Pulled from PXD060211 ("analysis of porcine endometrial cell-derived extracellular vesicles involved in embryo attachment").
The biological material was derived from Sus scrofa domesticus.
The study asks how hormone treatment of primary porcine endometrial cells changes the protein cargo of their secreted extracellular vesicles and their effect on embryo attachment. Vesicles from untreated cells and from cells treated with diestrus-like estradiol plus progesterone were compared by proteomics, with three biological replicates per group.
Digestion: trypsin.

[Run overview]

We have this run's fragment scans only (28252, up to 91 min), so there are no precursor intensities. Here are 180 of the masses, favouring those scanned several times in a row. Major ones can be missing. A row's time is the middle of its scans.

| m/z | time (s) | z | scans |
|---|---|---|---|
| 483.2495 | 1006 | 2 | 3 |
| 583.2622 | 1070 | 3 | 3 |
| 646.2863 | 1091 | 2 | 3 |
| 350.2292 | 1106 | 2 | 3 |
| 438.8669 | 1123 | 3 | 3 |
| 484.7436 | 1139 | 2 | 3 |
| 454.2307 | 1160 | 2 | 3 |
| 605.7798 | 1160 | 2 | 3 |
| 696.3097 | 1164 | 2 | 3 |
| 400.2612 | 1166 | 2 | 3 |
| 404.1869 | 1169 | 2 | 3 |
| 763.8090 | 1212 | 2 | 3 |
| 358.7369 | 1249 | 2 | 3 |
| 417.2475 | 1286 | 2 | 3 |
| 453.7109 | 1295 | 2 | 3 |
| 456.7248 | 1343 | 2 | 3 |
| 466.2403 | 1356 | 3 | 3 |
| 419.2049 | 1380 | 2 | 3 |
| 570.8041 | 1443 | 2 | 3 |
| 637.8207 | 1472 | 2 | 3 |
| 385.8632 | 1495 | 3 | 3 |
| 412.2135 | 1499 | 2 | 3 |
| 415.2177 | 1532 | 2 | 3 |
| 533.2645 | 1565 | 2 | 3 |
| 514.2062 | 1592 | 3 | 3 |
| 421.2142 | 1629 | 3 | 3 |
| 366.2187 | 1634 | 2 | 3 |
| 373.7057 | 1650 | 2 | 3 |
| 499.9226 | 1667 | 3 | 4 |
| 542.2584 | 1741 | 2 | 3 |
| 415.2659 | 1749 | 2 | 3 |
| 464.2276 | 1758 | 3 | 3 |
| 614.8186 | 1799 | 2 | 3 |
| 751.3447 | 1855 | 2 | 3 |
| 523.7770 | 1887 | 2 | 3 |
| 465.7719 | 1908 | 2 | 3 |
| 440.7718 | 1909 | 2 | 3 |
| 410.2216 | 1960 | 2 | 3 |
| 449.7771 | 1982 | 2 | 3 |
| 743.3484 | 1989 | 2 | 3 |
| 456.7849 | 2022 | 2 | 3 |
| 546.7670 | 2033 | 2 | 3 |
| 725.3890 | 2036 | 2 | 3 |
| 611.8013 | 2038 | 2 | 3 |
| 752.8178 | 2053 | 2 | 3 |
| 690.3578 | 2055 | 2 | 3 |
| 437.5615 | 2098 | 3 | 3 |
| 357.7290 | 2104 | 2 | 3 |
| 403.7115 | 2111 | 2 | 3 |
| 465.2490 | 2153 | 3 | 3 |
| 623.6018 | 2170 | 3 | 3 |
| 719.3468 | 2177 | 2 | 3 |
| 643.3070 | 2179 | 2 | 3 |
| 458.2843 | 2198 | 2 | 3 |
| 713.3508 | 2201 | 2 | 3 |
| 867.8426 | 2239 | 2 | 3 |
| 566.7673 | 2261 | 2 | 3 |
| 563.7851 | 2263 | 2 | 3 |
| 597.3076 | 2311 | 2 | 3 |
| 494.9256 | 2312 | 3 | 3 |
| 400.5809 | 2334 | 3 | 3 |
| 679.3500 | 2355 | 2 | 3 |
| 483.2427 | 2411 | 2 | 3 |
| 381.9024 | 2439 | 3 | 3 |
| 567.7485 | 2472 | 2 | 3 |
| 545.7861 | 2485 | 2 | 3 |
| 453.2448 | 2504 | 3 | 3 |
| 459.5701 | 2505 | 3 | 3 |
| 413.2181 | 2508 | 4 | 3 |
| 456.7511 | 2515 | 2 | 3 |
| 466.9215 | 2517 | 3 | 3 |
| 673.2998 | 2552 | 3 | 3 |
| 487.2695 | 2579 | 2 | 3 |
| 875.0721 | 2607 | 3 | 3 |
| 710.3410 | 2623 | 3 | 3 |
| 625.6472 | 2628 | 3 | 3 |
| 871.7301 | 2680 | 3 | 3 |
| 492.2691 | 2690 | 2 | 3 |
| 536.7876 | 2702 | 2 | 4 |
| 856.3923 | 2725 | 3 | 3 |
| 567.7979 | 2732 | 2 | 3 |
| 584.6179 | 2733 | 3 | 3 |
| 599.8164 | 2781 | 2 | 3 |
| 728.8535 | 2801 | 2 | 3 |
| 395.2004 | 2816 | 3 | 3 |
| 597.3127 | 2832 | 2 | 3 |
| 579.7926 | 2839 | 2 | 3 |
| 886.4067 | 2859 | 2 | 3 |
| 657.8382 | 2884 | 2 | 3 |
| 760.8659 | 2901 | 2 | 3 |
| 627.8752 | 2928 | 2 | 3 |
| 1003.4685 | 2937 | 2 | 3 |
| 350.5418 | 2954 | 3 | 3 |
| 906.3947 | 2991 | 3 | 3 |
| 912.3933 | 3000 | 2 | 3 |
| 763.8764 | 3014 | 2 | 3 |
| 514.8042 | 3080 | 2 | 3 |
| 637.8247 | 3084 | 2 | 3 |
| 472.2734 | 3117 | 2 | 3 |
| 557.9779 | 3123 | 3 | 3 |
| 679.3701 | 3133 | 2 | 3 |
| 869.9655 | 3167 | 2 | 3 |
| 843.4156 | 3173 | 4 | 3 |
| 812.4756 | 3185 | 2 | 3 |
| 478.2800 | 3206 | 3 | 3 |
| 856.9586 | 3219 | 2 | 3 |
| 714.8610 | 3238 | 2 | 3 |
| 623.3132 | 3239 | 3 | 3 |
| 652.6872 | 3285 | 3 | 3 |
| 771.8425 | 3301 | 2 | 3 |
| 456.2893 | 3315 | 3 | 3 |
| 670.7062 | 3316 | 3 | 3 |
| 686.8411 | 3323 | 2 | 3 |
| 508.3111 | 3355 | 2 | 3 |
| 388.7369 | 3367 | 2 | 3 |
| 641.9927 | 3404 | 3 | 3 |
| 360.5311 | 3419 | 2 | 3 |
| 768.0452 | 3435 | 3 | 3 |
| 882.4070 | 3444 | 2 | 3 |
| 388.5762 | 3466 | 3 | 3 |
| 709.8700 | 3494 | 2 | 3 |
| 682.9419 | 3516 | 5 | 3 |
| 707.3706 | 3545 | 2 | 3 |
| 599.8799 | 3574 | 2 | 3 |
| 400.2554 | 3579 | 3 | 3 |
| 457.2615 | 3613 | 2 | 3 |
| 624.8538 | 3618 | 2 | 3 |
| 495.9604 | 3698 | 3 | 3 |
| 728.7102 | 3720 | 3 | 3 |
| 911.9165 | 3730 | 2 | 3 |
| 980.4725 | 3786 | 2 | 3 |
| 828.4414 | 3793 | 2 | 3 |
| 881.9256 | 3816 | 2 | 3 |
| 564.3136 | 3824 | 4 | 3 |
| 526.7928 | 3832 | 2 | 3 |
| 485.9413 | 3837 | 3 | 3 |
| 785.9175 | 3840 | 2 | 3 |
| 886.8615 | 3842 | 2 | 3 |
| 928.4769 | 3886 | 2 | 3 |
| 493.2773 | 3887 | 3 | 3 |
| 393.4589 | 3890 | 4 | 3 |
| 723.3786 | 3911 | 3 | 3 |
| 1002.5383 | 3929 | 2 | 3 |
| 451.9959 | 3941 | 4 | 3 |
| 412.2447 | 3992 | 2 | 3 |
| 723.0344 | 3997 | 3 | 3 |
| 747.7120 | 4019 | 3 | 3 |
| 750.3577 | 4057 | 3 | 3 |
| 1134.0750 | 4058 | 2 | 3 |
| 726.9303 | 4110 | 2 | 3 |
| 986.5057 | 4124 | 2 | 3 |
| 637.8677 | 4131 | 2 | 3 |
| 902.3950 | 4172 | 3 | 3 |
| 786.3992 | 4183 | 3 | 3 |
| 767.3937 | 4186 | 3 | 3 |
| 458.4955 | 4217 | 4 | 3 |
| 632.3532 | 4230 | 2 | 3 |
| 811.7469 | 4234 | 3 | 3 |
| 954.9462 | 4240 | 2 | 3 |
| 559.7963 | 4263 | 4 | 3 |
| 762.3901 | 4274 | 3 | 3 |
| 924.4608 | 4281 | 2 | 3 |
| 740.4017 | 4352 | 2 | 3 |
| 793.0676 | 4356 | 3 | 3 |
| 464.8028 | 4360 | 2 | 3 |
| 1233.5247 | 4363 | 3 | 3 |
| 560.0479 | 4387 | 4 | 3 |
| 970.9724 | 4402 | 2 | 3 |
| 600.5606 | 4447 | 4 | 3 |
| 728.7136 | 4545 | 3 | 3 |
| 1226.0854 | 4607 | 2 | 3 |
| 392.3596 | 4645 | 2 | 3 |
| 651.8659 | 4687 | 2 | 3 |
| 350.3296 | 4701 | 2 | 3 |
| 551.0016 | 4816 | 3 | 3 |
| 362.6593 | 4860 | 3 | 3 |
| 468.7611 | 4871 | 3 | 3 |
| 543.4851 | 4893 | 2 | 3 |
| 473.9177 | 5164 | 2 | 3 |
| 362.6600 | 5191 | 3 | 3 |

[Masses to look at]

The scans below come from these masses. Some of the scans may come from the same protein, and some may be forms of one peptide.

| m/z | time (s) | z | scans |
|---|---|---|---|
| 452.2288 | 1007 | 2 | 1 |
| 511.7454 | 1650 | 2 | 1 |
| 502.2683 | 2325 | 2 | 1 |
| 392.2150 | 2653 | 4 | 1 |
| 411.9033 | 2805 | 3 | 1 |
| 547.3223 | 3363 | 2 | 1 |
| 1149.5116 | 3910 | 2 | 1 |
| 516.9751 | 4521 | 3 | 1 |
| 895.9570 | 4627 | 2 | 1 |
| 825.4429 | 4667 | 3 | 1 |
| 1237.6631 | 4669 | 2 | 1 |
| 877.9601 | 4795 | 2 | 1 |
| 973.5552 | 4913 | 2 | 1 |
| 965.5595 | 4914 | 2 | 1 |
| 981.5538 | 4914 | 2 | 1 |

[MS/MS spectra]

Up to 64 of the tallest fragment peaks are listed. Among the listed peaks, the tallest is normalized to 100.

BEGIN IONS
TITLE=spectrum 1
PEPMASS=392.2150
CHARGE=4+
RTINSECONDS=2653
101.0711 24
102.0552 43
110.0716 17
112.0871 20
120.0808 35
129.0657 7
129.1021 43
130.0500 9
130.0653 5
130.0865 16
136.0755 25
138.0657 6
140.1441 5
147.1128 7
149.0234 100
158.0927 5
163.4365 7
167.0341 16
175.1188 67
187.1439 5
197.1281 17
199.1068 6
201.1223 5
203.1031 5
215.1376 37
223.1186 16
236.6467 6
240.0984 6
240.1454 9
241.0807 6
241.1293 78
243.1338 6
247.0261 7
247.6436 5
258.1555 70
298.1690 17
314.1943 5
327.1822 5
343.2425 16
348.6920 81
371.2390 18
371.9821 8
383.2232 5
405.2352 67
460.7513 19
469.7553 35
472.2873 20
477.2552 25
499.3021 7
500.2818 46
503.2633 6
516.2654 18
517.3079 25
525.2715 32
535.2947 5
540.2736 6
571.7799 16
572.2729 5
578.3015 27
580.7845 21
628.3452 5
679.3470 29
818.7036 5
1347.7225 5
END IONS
Match: TRLEQEITTYRR
Match confidence: 75%
Competing matches: none close
Labelled peaks: 101.0711 imm(Q); 102.0552 imm(E); 112.0871 imm(R-NH3); 136.0755 imm(Y); 158.0927 y1-NH3; 175.1188 y1; 187.1439 int. IT-CO; 197.1281 int. IT-H2O; 203.1031 int. TT; 215.1376 int. IT; 240.1454 b2-H2O; 241.1293 b2-NH3; 243.1338 int. LE; 247.6436 y3++; 258.1555 b2; 298.1690 y4++; 314.1943 y2-NH3; 343.2425 a3; 348.6920 y5++; 371.2390 b3; 405.2352 y6++; 460.7513 y7-H2O++; 469.7553 y7++; 472.2873 a4; 477.2552 y3-NH3; 500.2818 b4; 525.2715 y8-NH3++; 578.3015 y4-NH3; 628.3452 b5; 679.3470 y5-NH3

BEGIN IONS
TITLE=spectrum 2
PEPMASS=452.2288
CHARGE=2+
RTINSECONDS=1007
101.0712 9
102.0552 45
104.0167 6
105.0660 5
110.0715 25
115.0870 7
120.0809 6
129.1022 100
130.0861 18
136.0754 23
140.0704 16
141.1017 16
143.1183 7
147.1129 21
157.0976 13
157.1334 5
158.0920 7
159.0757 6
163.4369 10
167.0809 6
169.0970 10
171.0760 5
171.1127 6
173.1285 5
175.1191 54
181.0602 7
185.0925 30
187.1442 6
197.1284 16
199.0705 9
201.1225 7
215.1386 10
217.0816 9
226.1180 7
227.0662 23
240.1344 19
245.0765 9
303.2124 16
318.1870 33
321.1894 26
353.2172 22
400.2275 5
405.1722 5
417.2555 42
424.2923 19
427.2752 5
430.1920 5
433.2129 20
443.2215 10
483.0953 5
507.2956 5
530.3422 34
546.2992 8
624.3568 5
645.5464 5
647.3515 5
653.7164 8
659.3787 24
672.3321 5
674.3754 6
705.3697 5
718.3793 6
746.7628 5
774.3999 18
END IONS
Match: EDLENKR
Match confidence: 99%
Competing matches: none close
Protein: LIM zinc-binding domain-containing protein (A0A8D0MGW5)
Labelled peaks: 102.0552 a1; 158.0920 y1-NH3; 175.1191 y1; 217.0816 a2; 227.0662 b2-H2O; 245.0765 b2; 303.2124 y2; 321.1894 y5-H2O++; 400.2275 y3-NH3; 417.2555 y3; 443.2215 precursor-H2O++; 546.2992 y4; 659.3787 y5; 774.3999 y6

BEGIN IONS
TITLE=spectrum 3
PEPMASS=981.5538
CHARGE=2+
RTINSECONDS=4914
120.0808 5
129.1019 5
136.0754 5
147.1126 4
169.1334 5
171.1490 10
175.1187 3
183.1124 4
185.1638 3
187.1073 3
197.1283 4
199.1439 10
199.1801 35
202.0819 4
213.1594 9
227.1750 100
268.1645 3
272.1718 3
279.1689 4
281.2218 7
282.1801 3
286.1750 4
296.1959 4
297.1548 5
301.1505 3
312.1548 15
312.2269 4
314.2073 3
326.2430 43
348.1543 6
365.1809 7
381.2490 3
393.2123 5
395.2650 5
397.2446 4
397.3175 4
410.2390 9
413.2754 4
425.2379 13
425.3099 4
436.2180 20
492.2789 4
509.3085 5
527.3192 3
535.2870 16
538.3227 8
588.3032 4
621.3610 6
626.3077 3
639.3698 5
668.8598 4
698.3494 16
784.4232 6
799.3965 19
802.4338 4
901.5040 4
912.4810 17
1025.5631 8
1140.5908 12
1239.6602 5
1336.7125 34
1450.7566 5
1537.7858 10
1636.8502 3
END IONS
Match: LLVVSNPVDILTYVAW[Dioxidation]K
Match confidence: 90%
Competing matches: none close
Protein: L-lactate dehydrogenase A chain (LDHA, P00339)
Labelled peaks: 129.1019 y1-H2O; 136.0754 imm(Y); 147.1126 y1; 169.1334 int. PV-CO; 171.1490 int. VV-CO; 185.1638 int. LV-CO; 187.1073 int. VS; 197.1283 int. PV; 199.1439 int. VV; 199.1801 a2; 202.0819 int. SN; 213.1594 int. LV; 227.1750 b2; 268.1645 int. VVS-H2O; 286.1750 int. VVS; 301.1505 int. VSN; 312.1548 int. PVD; 312.2269 int. LVV; 326.2430 b3; 348.1543 y2-NH3; 365.1809 y2; 397.3175 a4; 425.2379 int. PVDI; 425.3099 b4; 436.2180 y3; 535.2870 y4; 538.3227 int. PVDIL; 639.3698 int. PVDILT; 668.8598 y11++; 698.3494 y5; 799.3965 y6; 912.4810 y7; 1025.5631 y8; 1140.5908 y9; 1239.6602 y10; 1336.7125 y11; 1450.7566 y12; 1537.7858 y13; 1636.8502 y14

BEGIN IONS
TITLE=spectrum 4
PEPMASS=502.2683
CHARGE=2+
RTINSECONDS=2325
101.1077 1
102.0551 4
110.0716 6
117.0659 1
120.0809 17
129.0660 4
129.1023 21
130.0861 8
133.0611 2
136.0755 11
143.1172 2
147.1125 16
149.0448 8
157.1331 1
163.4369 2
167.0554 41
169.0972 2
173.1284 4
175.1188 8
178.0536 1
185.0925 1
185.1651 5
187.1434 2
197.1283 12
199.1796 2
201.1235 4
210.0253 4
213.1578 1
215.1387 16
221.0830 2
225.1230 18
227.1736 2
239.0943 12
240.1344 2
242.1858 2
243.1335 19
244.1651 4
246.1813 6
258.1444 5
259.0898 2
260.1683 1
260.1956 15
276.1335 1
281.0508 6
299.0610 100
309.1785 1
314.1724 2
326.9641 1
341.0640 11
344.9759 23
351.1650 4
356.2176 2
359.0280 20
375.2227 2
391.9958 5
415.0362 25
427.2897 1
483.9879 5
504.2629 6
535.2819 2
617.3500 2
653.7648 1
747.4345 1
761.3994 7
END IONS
Match: ELGSIEEVK
Match confidence: 99%
Competing matches: none close
Protein: Biliverdin reductase A (BLVRA, A0A4X1UGZ2)
Labelled peaks: 101.1077 imm(K); 102.0551 a1; 129.1023 y1-H2O; 130.0861 y1-NH3; 147.1125 y1; 215.1387 a2; 225.1230 b2-H2O; 240.1344 int. LGS-H2O; 243.1335 b2; 246.1813 y2; 258.1444 int. LGS; 309.1785 y5++; 375.2227 y3; 504.2629 y4; 617.3500 y5; 761.3994 y7

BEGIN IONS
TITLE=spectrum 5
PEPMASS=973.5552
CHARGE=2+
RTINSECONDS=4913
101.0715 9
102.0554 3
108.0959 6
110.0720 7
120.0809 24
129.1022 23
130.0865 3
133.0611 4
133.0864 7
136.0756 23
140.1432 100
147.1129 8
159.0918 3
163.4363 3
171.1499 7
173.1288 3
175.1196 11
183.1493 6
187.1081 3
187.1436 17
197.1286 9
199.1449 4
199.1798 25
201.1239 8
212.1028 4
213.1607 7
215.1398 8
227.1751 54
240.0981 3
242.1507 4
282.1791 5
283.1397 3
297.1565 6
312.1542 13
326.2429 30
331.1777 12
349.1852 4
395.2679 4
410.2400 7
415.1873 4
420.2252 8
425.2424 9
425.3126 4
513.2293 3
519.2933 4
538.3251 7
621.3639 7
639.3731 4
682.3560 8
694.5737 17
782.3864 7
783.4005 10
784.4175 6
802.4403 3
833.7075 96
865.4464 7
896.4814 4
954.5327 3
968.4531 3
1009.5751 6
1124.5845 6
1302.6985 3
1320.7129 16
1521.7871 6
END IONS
Relative to scan 3, the neutral mass is about 16.00 Da lighter. Shared peaks include scan 3's b2, b3, b4 and y1. Moved by the same mass: scan 3's y2 to 349.1852, y3 to 420.2252, y4 to 519.2933, y5 to 682.3560, y6 to 783.4005.
Match: LLVVSNPVDILTYVAW[Oxidation]K
Match confidence: 90%
Competing matches: none close
Protein: L-lactate dehydrogenase A chain (LDHA, P00339)
Labelled peaks: 129.1022 y1-H2O; 130.0865 y1-NH3; 136.0756 imm(Y); 147.1129 y1; 159.0918 imm(W); 199.1798 a2; 227.1751 b2; 312.1542 int. PVD; 326.2429 b3; 331.1777 y2-H2O; 349.1852 y2; 420.2252 y3; 425.3126 b4; 519.2933 y4; 538.3251 int. PVDIL; 639.3731 int. PVDILT; 682.3560 y5; 783.4005 y6; 896.4814 y7; 1009.5751 y8; 1124.5845 y9; 1302.6985 y11-H2O; 1320.7129 y11; 1521.7871 y13

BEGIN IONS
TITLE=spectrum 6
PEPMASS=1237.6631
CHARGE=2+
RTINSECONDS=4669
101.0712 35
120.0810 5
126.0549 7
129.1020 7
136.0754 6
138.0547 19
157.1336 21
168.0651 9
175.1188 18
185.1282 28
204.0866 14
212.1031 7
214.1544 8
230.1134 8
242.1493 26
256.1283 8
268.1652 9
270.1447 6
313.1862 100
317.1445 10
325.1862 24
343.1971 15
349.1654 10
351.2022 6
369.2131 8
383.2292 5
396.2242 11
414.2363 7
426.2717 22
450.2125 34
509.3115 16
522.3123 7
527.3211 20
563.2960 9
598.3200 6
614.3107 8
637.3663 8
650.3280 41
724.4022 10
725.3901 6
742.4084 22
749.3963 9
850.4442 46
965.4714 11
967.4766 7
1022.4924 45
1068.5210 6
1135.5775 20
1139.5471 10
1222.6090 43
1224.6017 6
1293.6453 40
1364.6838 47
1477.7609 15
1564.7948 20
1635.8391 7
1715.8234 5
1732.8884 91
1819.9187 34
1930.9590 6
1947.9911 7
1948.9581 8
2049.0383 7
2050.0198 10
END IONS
Match: AIQLTQSPASLAASLGDTVSITC[+71.0371]R
Match confidence: 90%
Competing matches: none close
Protein: Ig-like domain-containing protein (A0A287AA42)
Labelled peaks: 101.0712 imm(Q); 157.1336 a2; 175.1188 y1; 185.1282 b2; 212.1031 int. TQ-H2O; 214.1544 int. IQ-CO; 230.1134 int. TQ; 242.1493 int. IQ; 256.1283 int. SPA; 313.1862 b3; 317.1445 int. TQS; 325.1862 int. QLT-H2O; 343.1971 int. QLT; 349.1654 y2; 369.2131 int. PASL; 426.2717 b4; 450.2125 y3; 509.3115 b5-H2O; 527.3211 b5; 563.2960 y4; 637.3663 b6-H2O; 650.3280 y5; 724.4022 b7-H2O; 742.4084 b7; 749.3963 y6; 850.4442 y7; 965.4714 y8; 1022.4924 y9; 1135.5775 y10; 1222.6090 y11; 1293.6453 y12; 1364.6838 y13; 1477.7609 y14; 1564.7948 y15; 1635.8391 y16; 1732.8884 y17; 1819.9187 y18; 1930.9590 y19-NH3; 1947.9911 y19; 2049.0383 y20

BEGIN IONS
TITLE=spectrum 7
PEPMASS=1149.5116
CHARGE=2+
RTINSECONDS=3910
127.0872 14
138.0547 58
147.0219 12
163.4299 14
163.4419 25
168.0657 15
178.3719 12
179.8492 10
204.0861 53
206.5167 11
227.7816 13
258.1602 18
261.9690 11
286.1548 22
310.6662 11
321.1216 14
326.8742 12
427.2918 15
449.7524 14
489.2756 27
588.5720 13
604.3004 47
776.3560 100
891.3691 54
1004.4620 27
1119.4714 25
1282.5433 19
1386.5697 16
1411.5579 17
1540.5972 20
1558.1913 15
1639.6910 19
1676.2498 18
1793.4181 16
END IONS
Match: VWTSGQVEEYDLDGDDINSR
Match confidence: 90%
Competing matches: none close
Protein: Aquaporin-1 (AQP1, Q6PQZ1)
Labelled peaks: 258.1602 a2; 286.1548 b2; 489.2756 y4; 604.3004 y5; 776.3560 y7; 891.3691 y8; 1004.4620 y9; 1119.4714 y10; 1282.5433 y11; 1639.6910 y14

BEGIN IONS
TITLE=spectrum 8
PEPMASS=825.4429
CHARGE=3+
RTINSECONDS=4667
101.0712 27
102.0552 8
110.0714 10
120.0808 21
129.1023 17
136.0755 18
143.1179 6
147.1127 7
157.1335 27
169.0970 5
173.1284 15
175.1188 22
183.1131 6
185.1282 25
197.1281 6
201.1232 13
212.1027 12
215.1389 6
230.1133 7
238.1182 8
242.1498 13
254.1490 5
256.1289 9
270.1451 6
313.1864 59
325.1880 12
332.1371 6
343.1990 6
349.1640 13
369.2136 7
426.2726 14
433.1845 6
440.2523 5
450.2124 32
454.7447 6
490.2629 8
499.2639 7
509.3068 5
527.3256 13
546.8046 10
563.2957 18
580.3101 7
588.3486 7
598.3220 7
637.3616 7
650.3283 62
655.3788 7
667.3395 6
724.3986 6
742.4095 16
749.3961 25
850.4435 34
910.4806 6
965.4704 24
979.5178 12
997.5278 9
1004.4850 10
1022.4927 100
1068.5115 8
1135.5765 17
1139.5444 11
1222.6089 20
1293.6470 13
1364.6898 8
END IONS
The same neutral mass as scan 6, at another charge and at about the same time. Recurring here: scan 6's y6, y7, y8, y9, y10, y11, y12 and y13.
Match: AIQLTQSPASLAASLGDTVSITC[+71.0371]R
Match confidence: 90%
Competing matches: none close
Protein: Ig-like domain-containing protein (A0A287AA42)
Labelled peaks: 101.0712 imm(Q); 157.1335 a2; 169.0970 int. PA; 173.1284 int. SL-CO; 175.1188 y1; 183.1131 int. SL-H2O; 185.1282 b2; 197.1281 int. LT-H2O; 201.1232 int. SL; 212.1027 int. TQ-H2O; 215.1389 int. LT; 230.1133 int. TQ; 238.1182 int. SPA-H2O; 242.1498 int. IQ; 256.1289 int. SPA; 313.1864 b3; 325.1880 int. QLT-H2O; 332.1371 y2-NH3; 343.1990 int. QLT; 349.1640 y2; 369.2136 int. PASL; 426.2726 b4; 433.1845 y3-NH3; 440.2523 int. PASLA; 450.2124 y3; 509.3068 b5-H2O; 563.2957 y4; 637.3616 b6-H2O; 650.3283 y5; 655.3788 b6; 724.3986 b7-H2O; 742.4095 b7; 749.3961 y6; 850.4435 y7; 965.4704 y8; 979.5178 b10-H2O; 997.5278 b10; 1004.4850 y9-H2O; 1022.4927 y9; 1135.5765 y10; 1222.6089 y11; 1293.6470 y12; 1364.6898 y13

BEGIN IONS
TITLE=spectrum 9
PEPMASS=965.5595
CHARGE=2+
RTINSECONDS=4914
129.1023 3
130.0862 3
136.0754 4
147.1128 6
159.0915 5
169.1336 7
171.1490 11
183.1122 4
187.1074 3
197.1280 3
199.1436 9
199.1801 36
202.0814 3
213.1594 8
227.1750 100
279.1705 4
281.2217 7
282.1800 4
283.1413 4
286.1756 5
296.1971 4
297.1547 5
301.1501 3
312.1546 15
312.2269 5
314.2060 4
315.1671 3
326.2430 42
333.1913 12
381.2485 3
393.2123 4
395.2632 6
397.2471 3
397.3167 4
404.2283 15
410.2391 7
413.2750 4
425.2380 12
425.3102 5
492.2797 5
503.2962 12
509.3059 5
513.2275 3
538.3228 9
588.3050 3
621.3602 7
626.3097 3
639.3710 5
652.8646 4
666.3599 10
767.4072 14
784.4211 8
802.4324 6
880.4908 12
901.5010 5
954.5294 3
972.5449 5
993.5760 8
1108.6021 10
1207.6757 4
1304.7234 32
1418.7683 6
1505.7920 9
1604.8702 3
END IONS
Against scan 5, the neutral mass is about 15.99 Da lighter. Shared peaks include scan 5's b2, b3, b4 and y1. Shifted by that mass: scan 5's y2 to 333.1913, y3 to 404.2283, y4 to 503.2962, y5 to 666.3599, y6 to 767.4072.
Match: LLVVSNPVDILTYVAWK
Match confidence: 99%
Competing matches: none close
Protein: L-lactate dehydrogenase A chain (LDHA, P00339)
Labelled peaks: 129.1023 y1-H2O; 130.0862 y1-NH3; 136.0754 imm(Y); 147.1128 y1; 159.0915 imm(W); 169.1336 int. PV-CO; 171.1490 int. VV-CO; 187.1074 int. VS; 197.1280 int. PV; 199.1436 int. VV; 199.1801 a2; 202.0814 int. SN; 213.1594 int. LV; 227.1750 b2; 283.1413 int. VSN-H2O; 286.1756 int. VVS; 301.1501 int. VSN; 312.1546 int. PVD; 312.2269 int. LVV; 326.2430 b3; 333.1913 y2; 397.3167 a4; 404.2283 y3; 425.2380 int. PVDI; 425.3102 b4; 503.2962 y4; 538.3228 int. PVDIL; 639.3710 int. PVDILT; 652.8646 y11++; 666.3599 y5; 767.4072 y6; 880.4908 y7; 993.5760 y8; 1108.6021 y9; 1207.6757 y10; 1304.7234 y11; 1418.7683 y12; 1505.7920 y13; 1604.8702 y14

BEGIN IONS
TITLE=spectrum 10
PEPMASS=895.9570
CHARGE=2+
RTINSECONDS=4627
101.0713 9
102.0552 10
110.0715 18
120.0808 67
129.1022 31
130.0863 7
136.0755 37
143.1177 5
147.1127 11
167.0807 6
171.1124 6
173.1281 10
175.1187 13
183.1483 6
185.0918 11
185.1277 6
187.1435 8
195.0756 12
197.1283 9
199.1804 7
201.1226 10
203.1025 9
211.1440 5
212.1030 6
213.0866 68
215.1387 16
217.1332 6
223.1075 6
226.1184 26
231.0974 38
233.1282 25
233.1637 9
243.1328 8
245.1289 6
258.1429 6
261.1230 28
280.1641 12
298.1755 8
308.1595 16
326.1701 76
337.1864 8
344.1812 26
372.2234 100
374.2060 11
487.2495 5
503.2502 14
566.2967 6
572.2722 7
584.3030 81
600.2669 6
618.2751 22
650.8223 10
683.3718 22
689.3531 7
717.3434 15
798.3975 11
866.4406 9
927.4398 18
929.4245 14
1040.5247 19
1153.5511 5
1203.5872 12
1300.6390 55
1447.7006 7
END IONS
Match: ETIFPYLEDVPDPQK
Match confidence: 90%
Competing matches: none close
Protein: CN hydrolase domain-containing protein (VNN2, A0A4X1V8P2)
Labelled peaks: 101.0713 imm(Q); 102.0552 a1; 120.0808 imm(F); 129.1022 y1-H2O; 130.0863 y1-NH3; 136.0755 imm(Y); 147.1127 y1; 187.1435 int. TI-CO; 197.1283 int. VP; 203.1025 a2; 213.0866 b2-H2O; 215.1387 int. TI; 217.1332 int. FP-CO; 226.1184 int. PQ; 231.0974 b2; 233.1282 int. PY-CO; 243.1328 int. LE; 245.1289 int. FP; 258.1429 y2-NH3; 261.1230 int. PY; 326.1701 b3-H2O; 344.1812 b3; 372.2234 y3; 374.2060 int. PYL; 487.2495 y4; 503.2502 int. PYLE; 566.2967 y5-H2O; 584.3030 y5; 618.2751 int. PYLED; 650.8223 y11++; 683.3718 y6; 717.3434 int. PYLEDV; 798.3975 y7; 927.4398 y8; 1040.5247 y9; 1203.5872 y10; 1300.6390 y11; 1447.7006 y12

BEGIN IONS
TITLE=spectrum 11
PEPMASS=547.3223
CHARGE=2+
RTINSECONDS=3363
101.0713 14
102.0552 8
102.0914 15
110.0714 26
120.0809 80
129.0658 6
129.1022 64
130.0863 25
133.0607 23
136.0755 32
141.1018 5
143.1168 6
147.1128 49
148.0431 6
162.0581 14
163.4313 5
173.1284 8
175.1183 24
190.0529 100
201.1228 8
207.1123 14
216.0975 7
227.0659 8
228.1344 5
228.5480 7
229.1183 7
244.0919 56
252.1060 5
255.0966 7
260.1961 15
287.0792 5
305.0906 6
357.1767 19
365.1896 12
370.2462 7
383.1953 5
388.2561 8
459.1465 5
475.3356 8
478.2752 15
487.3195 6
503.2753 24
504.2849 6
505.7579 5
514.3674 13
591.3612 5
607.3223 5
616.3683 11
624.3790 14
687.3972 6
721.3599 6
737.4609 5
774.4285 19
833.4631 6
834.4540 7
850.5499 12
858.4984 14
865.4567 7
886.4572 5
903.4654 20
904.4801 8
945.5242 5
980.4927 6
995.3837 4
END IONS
Match: DQLIHNLLK
Match confidence: 99%
Competing matches: none close
Protein: L-lactate dehydrogenase A chain (LDHA, P00339)
Labelled peaks: 101.0713 imm(Q); 110.0714 imm(H); 129.1022 y1-H2O; 130.0863 y1-NH3; 147.1128 y1; 216.0975 a2; 227.0659 b2-NH3; 244.0919 b2; 260.1961 y2; 357.1767 b3; 365.1896 int. IHN; 478.2752 int. LIHN; 487.3195 y4; 607.3223 b5; 624.3790 y5; 721.3599 b6; 737.4609 y6; 834.4540 b7; 850.5499 y7

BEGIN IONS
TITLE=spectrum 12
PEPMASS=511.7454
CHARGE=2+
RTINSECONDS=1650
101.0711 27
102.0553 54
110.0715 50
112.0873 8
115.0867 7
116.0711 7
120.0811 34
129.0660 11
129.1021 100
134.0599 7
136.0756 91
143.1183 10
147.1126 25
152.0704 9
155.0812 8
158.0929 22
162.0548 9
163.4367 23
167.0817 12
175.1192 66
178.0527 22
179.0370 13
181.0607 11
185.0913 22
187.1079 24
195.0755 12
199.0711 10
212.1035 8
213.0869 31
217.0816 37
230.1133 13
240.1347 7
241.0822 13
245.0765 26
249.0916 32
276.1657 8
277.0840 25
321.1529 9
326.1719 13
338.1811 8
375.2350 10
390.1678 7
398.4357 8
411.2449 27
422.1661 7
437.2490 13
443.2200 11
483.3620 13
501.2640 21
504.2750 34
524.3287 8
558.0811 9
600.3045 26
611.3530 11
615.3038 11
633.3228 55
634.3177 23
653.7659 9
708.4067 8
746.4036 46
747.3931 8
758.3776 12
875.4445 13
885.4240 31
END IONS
Match: M[Oxidation]ELEEVTR
Match confidence: 99%
Competing matches: none close
Protein: Sperm-associated antigen 1 (SPAG1, A0A4X1TWJ1)
Labelled peaks: 102.0553 imm(E); 112.0873 imm(R-NH3); 158.0929 y1-NH3; 175.1192 y1; 213.0869 b2-CH4SO; 249.0916 a2; 276.1657 y2; 277.0840 b2; 326.1719 b3-CH4SO; 375.2350 y3; 390.1678 b3; 504.2750 y4; 615.3038 y5-H2O; 633.3228 y5; 746.4036 y6; 875.4445 y7

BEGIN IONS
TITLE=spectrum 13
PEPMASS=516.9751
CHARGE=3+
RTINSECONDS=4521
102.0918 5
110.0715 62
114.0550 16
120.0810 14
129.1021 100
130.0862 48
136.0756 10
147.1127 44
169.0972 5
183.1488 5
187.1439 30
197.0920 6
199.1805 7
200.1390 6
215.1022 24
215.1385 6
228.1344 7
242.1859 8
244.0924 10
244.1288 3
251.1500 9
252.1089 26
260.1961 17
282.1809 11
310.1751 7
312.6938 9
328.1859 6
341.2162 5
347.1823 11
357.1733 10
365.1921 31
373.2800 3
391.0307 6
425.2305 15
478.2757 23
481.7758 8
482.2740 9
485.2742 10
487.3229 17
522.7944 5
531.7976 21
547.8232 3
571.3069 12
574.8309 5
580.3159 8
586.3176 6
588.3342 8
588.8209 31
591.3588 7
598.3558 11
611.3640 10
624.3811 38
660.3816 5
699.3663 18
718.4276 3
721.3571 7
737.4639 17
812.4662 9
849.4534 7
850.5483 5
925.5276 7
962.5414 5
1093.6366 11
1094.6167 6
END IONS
Relative to scan 11, the neutral mass is about 455.27 Da heavier. Shared peaks include that scan's y1, y2, y4, y5, y6 and y7. Moved by the same mass: scan 11's b2 to 699.3663 (b6 here).
Match: [Acetyl]-ATLKDQLIHNLLK
Match confidence: 99%
Competing matches: none close
Protein: L-lactate dehydrogenase A chain (LDHA, P00339)
Labelled peaks: 110.0715 imm(H); 114.0550 b1; 129.1021 y1-H2O; 130.0862 y1-NH3; 147.1127 y1; 187.1439 y3++; 197.0920 b2-H2O; 200.1390 int. NL-CO; 215.1022 b2; 215.1385 int. TL; 228.1344 int. NL; 242.1859 y2-H2O; 244.0924 int. DQ; 244.1288 int. KD; 251.1500 int. IH; 252.1089 int. HN; 260.1961 y2; 310.1751 b3-H2O; 312.6938 y5++; 328.1859 b3; 341.2162 int. NLL; 357.1733 int. DQL; 365.1921 int. IHN; 373.2800 y3; 478.2757 int. LIHN; 485.2742 int. LKDQ; 487.3229 y4; 522.7944 b9-H2O++; 531.7976 b9++; 571.3069 b5; 588.8209 b10++; 611.3640 y10++; 624.3811 y5; 699.3663 b6; 718.4276 y12++; 737.4639 y6; 850.5483 y7; 925.5276 b8; 1093.6366 y9

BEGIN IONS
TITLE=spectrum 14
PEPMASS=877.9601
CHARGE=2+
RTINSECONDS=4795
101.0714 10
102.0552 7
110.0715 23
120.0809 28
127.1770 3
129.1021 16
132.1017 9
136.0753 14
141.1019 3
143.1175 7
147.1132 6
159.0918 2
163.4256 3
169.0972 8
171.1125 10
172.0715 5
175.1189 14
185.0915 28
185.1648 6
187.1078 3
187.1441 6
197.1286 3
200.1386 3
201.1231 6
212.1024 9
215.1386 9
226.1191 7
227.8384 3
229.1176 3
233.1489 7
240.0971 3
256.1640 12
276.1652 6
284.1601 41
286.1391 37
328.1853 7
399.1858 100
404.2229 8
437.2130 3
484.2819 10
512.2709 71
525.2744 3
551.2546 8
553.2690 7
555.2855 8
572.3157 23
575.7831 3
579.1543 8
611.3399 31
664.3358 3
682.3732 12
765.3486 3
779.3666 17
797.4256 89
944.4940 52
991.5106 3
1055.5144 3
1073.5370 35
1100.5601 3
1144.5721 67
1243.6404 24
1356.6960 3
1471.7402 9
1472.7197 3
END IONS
Match: [Acetyl]-AAVDLVAEFPQPAGATR
Match confidence: 99%
Competing matches: none close
Protein: Phosphopantothenate--cysteine ligase (PPCS, A0A4X1W858)
Labelled peaks: 101.0714 imm(Q); 102.0552 imm(E); 120.0809 imm(F); 141.1019 int. PA-CO; 143.1175 int. AV-CO; 169.0972 int. PA; 171.1125 int. AV; 175.1189 y1; 185.0915 b2; 201.1231 int. DL-CO; 226.1191 int. PQ; 229.1176 int. DL; 256.1640 a3; 276.1652 y2; 284.1601 b3; 286.1391 int. AVD; 328.1853 int. VDL; 399.1858 b4; 404.2229 y4; 512.2709 b5; 555.2855 y6-NH3; 572.3157 y6; 611.3399 b6; 682.3732 b7; 797.4256 y8; 944.4940 y9; 1055.5144 y10-H2O; 1073.5370 y10; 1144.5721 y11; 1243.6404 y12; 1471.7402 y14

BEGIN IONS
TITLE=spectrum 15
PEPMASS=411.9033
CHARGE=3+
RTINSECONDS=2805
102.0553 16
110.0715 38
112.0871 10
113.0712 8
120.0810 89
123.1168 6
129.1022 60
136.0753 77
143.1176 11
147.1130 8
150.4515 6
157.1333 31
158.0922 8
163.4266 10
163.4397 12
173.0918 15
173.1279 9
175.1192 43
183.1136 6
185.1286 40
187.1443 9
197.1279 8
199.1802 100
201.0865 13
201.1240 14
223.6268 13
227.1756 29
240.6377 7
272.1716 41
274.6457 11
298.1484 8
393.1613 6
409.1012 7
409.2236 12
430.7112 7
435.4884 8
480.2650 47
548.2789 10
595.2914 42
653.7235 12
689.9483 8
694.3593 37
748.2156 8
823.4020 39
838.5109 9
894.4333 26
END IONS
Match: ILLAEVDAHPR
Match confidence: 99%
Competing matches: none close
Protein: CN hydrolase domain-containing protein (VNN2, A0A4X1V8P2)
Labelled peaks: 102.0553 imm(E); 110.0715 imm(H); 112.0871 imm(R-NH3); 157.1333 int. LA-CO; 158.0922 y1-NH3; 173.0918 int. AE-CO; 175.1192 y1; 185.1286 int. LA; 199.1802 a2; 201.0865 int. AE; 227.1756 b2; 240.6377 y4++; 272.1716 y2; 298.1484 y5++; 409.2236 y3; 480.2650 y4; 595.2914 y5; 694.3593 y6; 823.4020 y7; 894.4333 y8

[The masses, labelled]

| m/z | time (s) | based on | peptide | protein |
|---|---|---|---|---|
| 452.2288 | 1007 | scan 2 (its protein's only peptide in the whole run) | EDLENKR | LIM zinc-binding domain-containing protein (A0A8D0MGW5) (rests on one peptide) |
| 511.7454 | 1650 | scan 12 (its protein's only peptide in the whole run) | M[Oxidation]ELEEVTR | SPAG1 (rests on one peptide) |
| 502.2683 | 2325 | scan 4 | ELGSIEEVK | BLVRA |
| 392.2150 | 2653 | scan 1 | TRLEQEITTYRR (uncertain) | - |
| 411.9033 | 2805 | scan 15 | ILLAEVDAHPR | VNN2 |
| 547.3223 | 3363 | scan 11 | DQLIHNLLK | LDHA |
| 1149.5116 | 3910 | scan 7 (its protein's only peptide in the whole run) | VWTSGQVEEYDLDGDDINSR | AQP1 (rests on one peptide) |
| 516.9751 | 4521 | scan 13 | [Acetyl]-ATLKDQLIHNLLK | LDHA |
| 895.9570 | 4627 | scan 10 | ETIFPYLEDVPDPQK | VNN2 |
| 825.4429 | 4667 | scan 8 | AIQLTQSPASLAASLGDTVSITC[+71.0371]R | Ig-like domain-containing protein (A0A287AA42) |
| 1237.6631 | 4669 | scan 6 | AIQLTQSPASLAASLGDTVSITC[+71.0371]R | Ig-like domain-containing protein (A0A287AA42) |
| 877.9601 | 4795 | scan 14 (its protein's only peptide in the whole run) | [Acetyl]-AAVDLVAEFPQPAGATR | PPCS (rests on one peptide) |
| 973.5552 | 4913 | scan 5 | LLVVSNPVDILTYVAW[Oxidation]K | LDHA |
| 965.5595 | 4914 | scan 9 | LLVVSNPVDILTYVAWK | LDHA |
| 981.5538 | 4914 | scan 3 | LLVVSNPVDILTYVAW[Dioxidation]K | LDHA |

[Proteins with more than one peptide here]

- Scans 3, 5, 9, 11 and 13: 3 peptides of L-lactate dehydrogenase A chain (LDHA, P00339). These scans cover residues 2-14 and 133-149 of its 332 residues.
- Scans 10 and 15: 2 peptides of CN hydrolase domain-containing protein (VNN2, A0A4X1V8P2). These scans cover residues 91-105 and 299-309 of its 521 residues.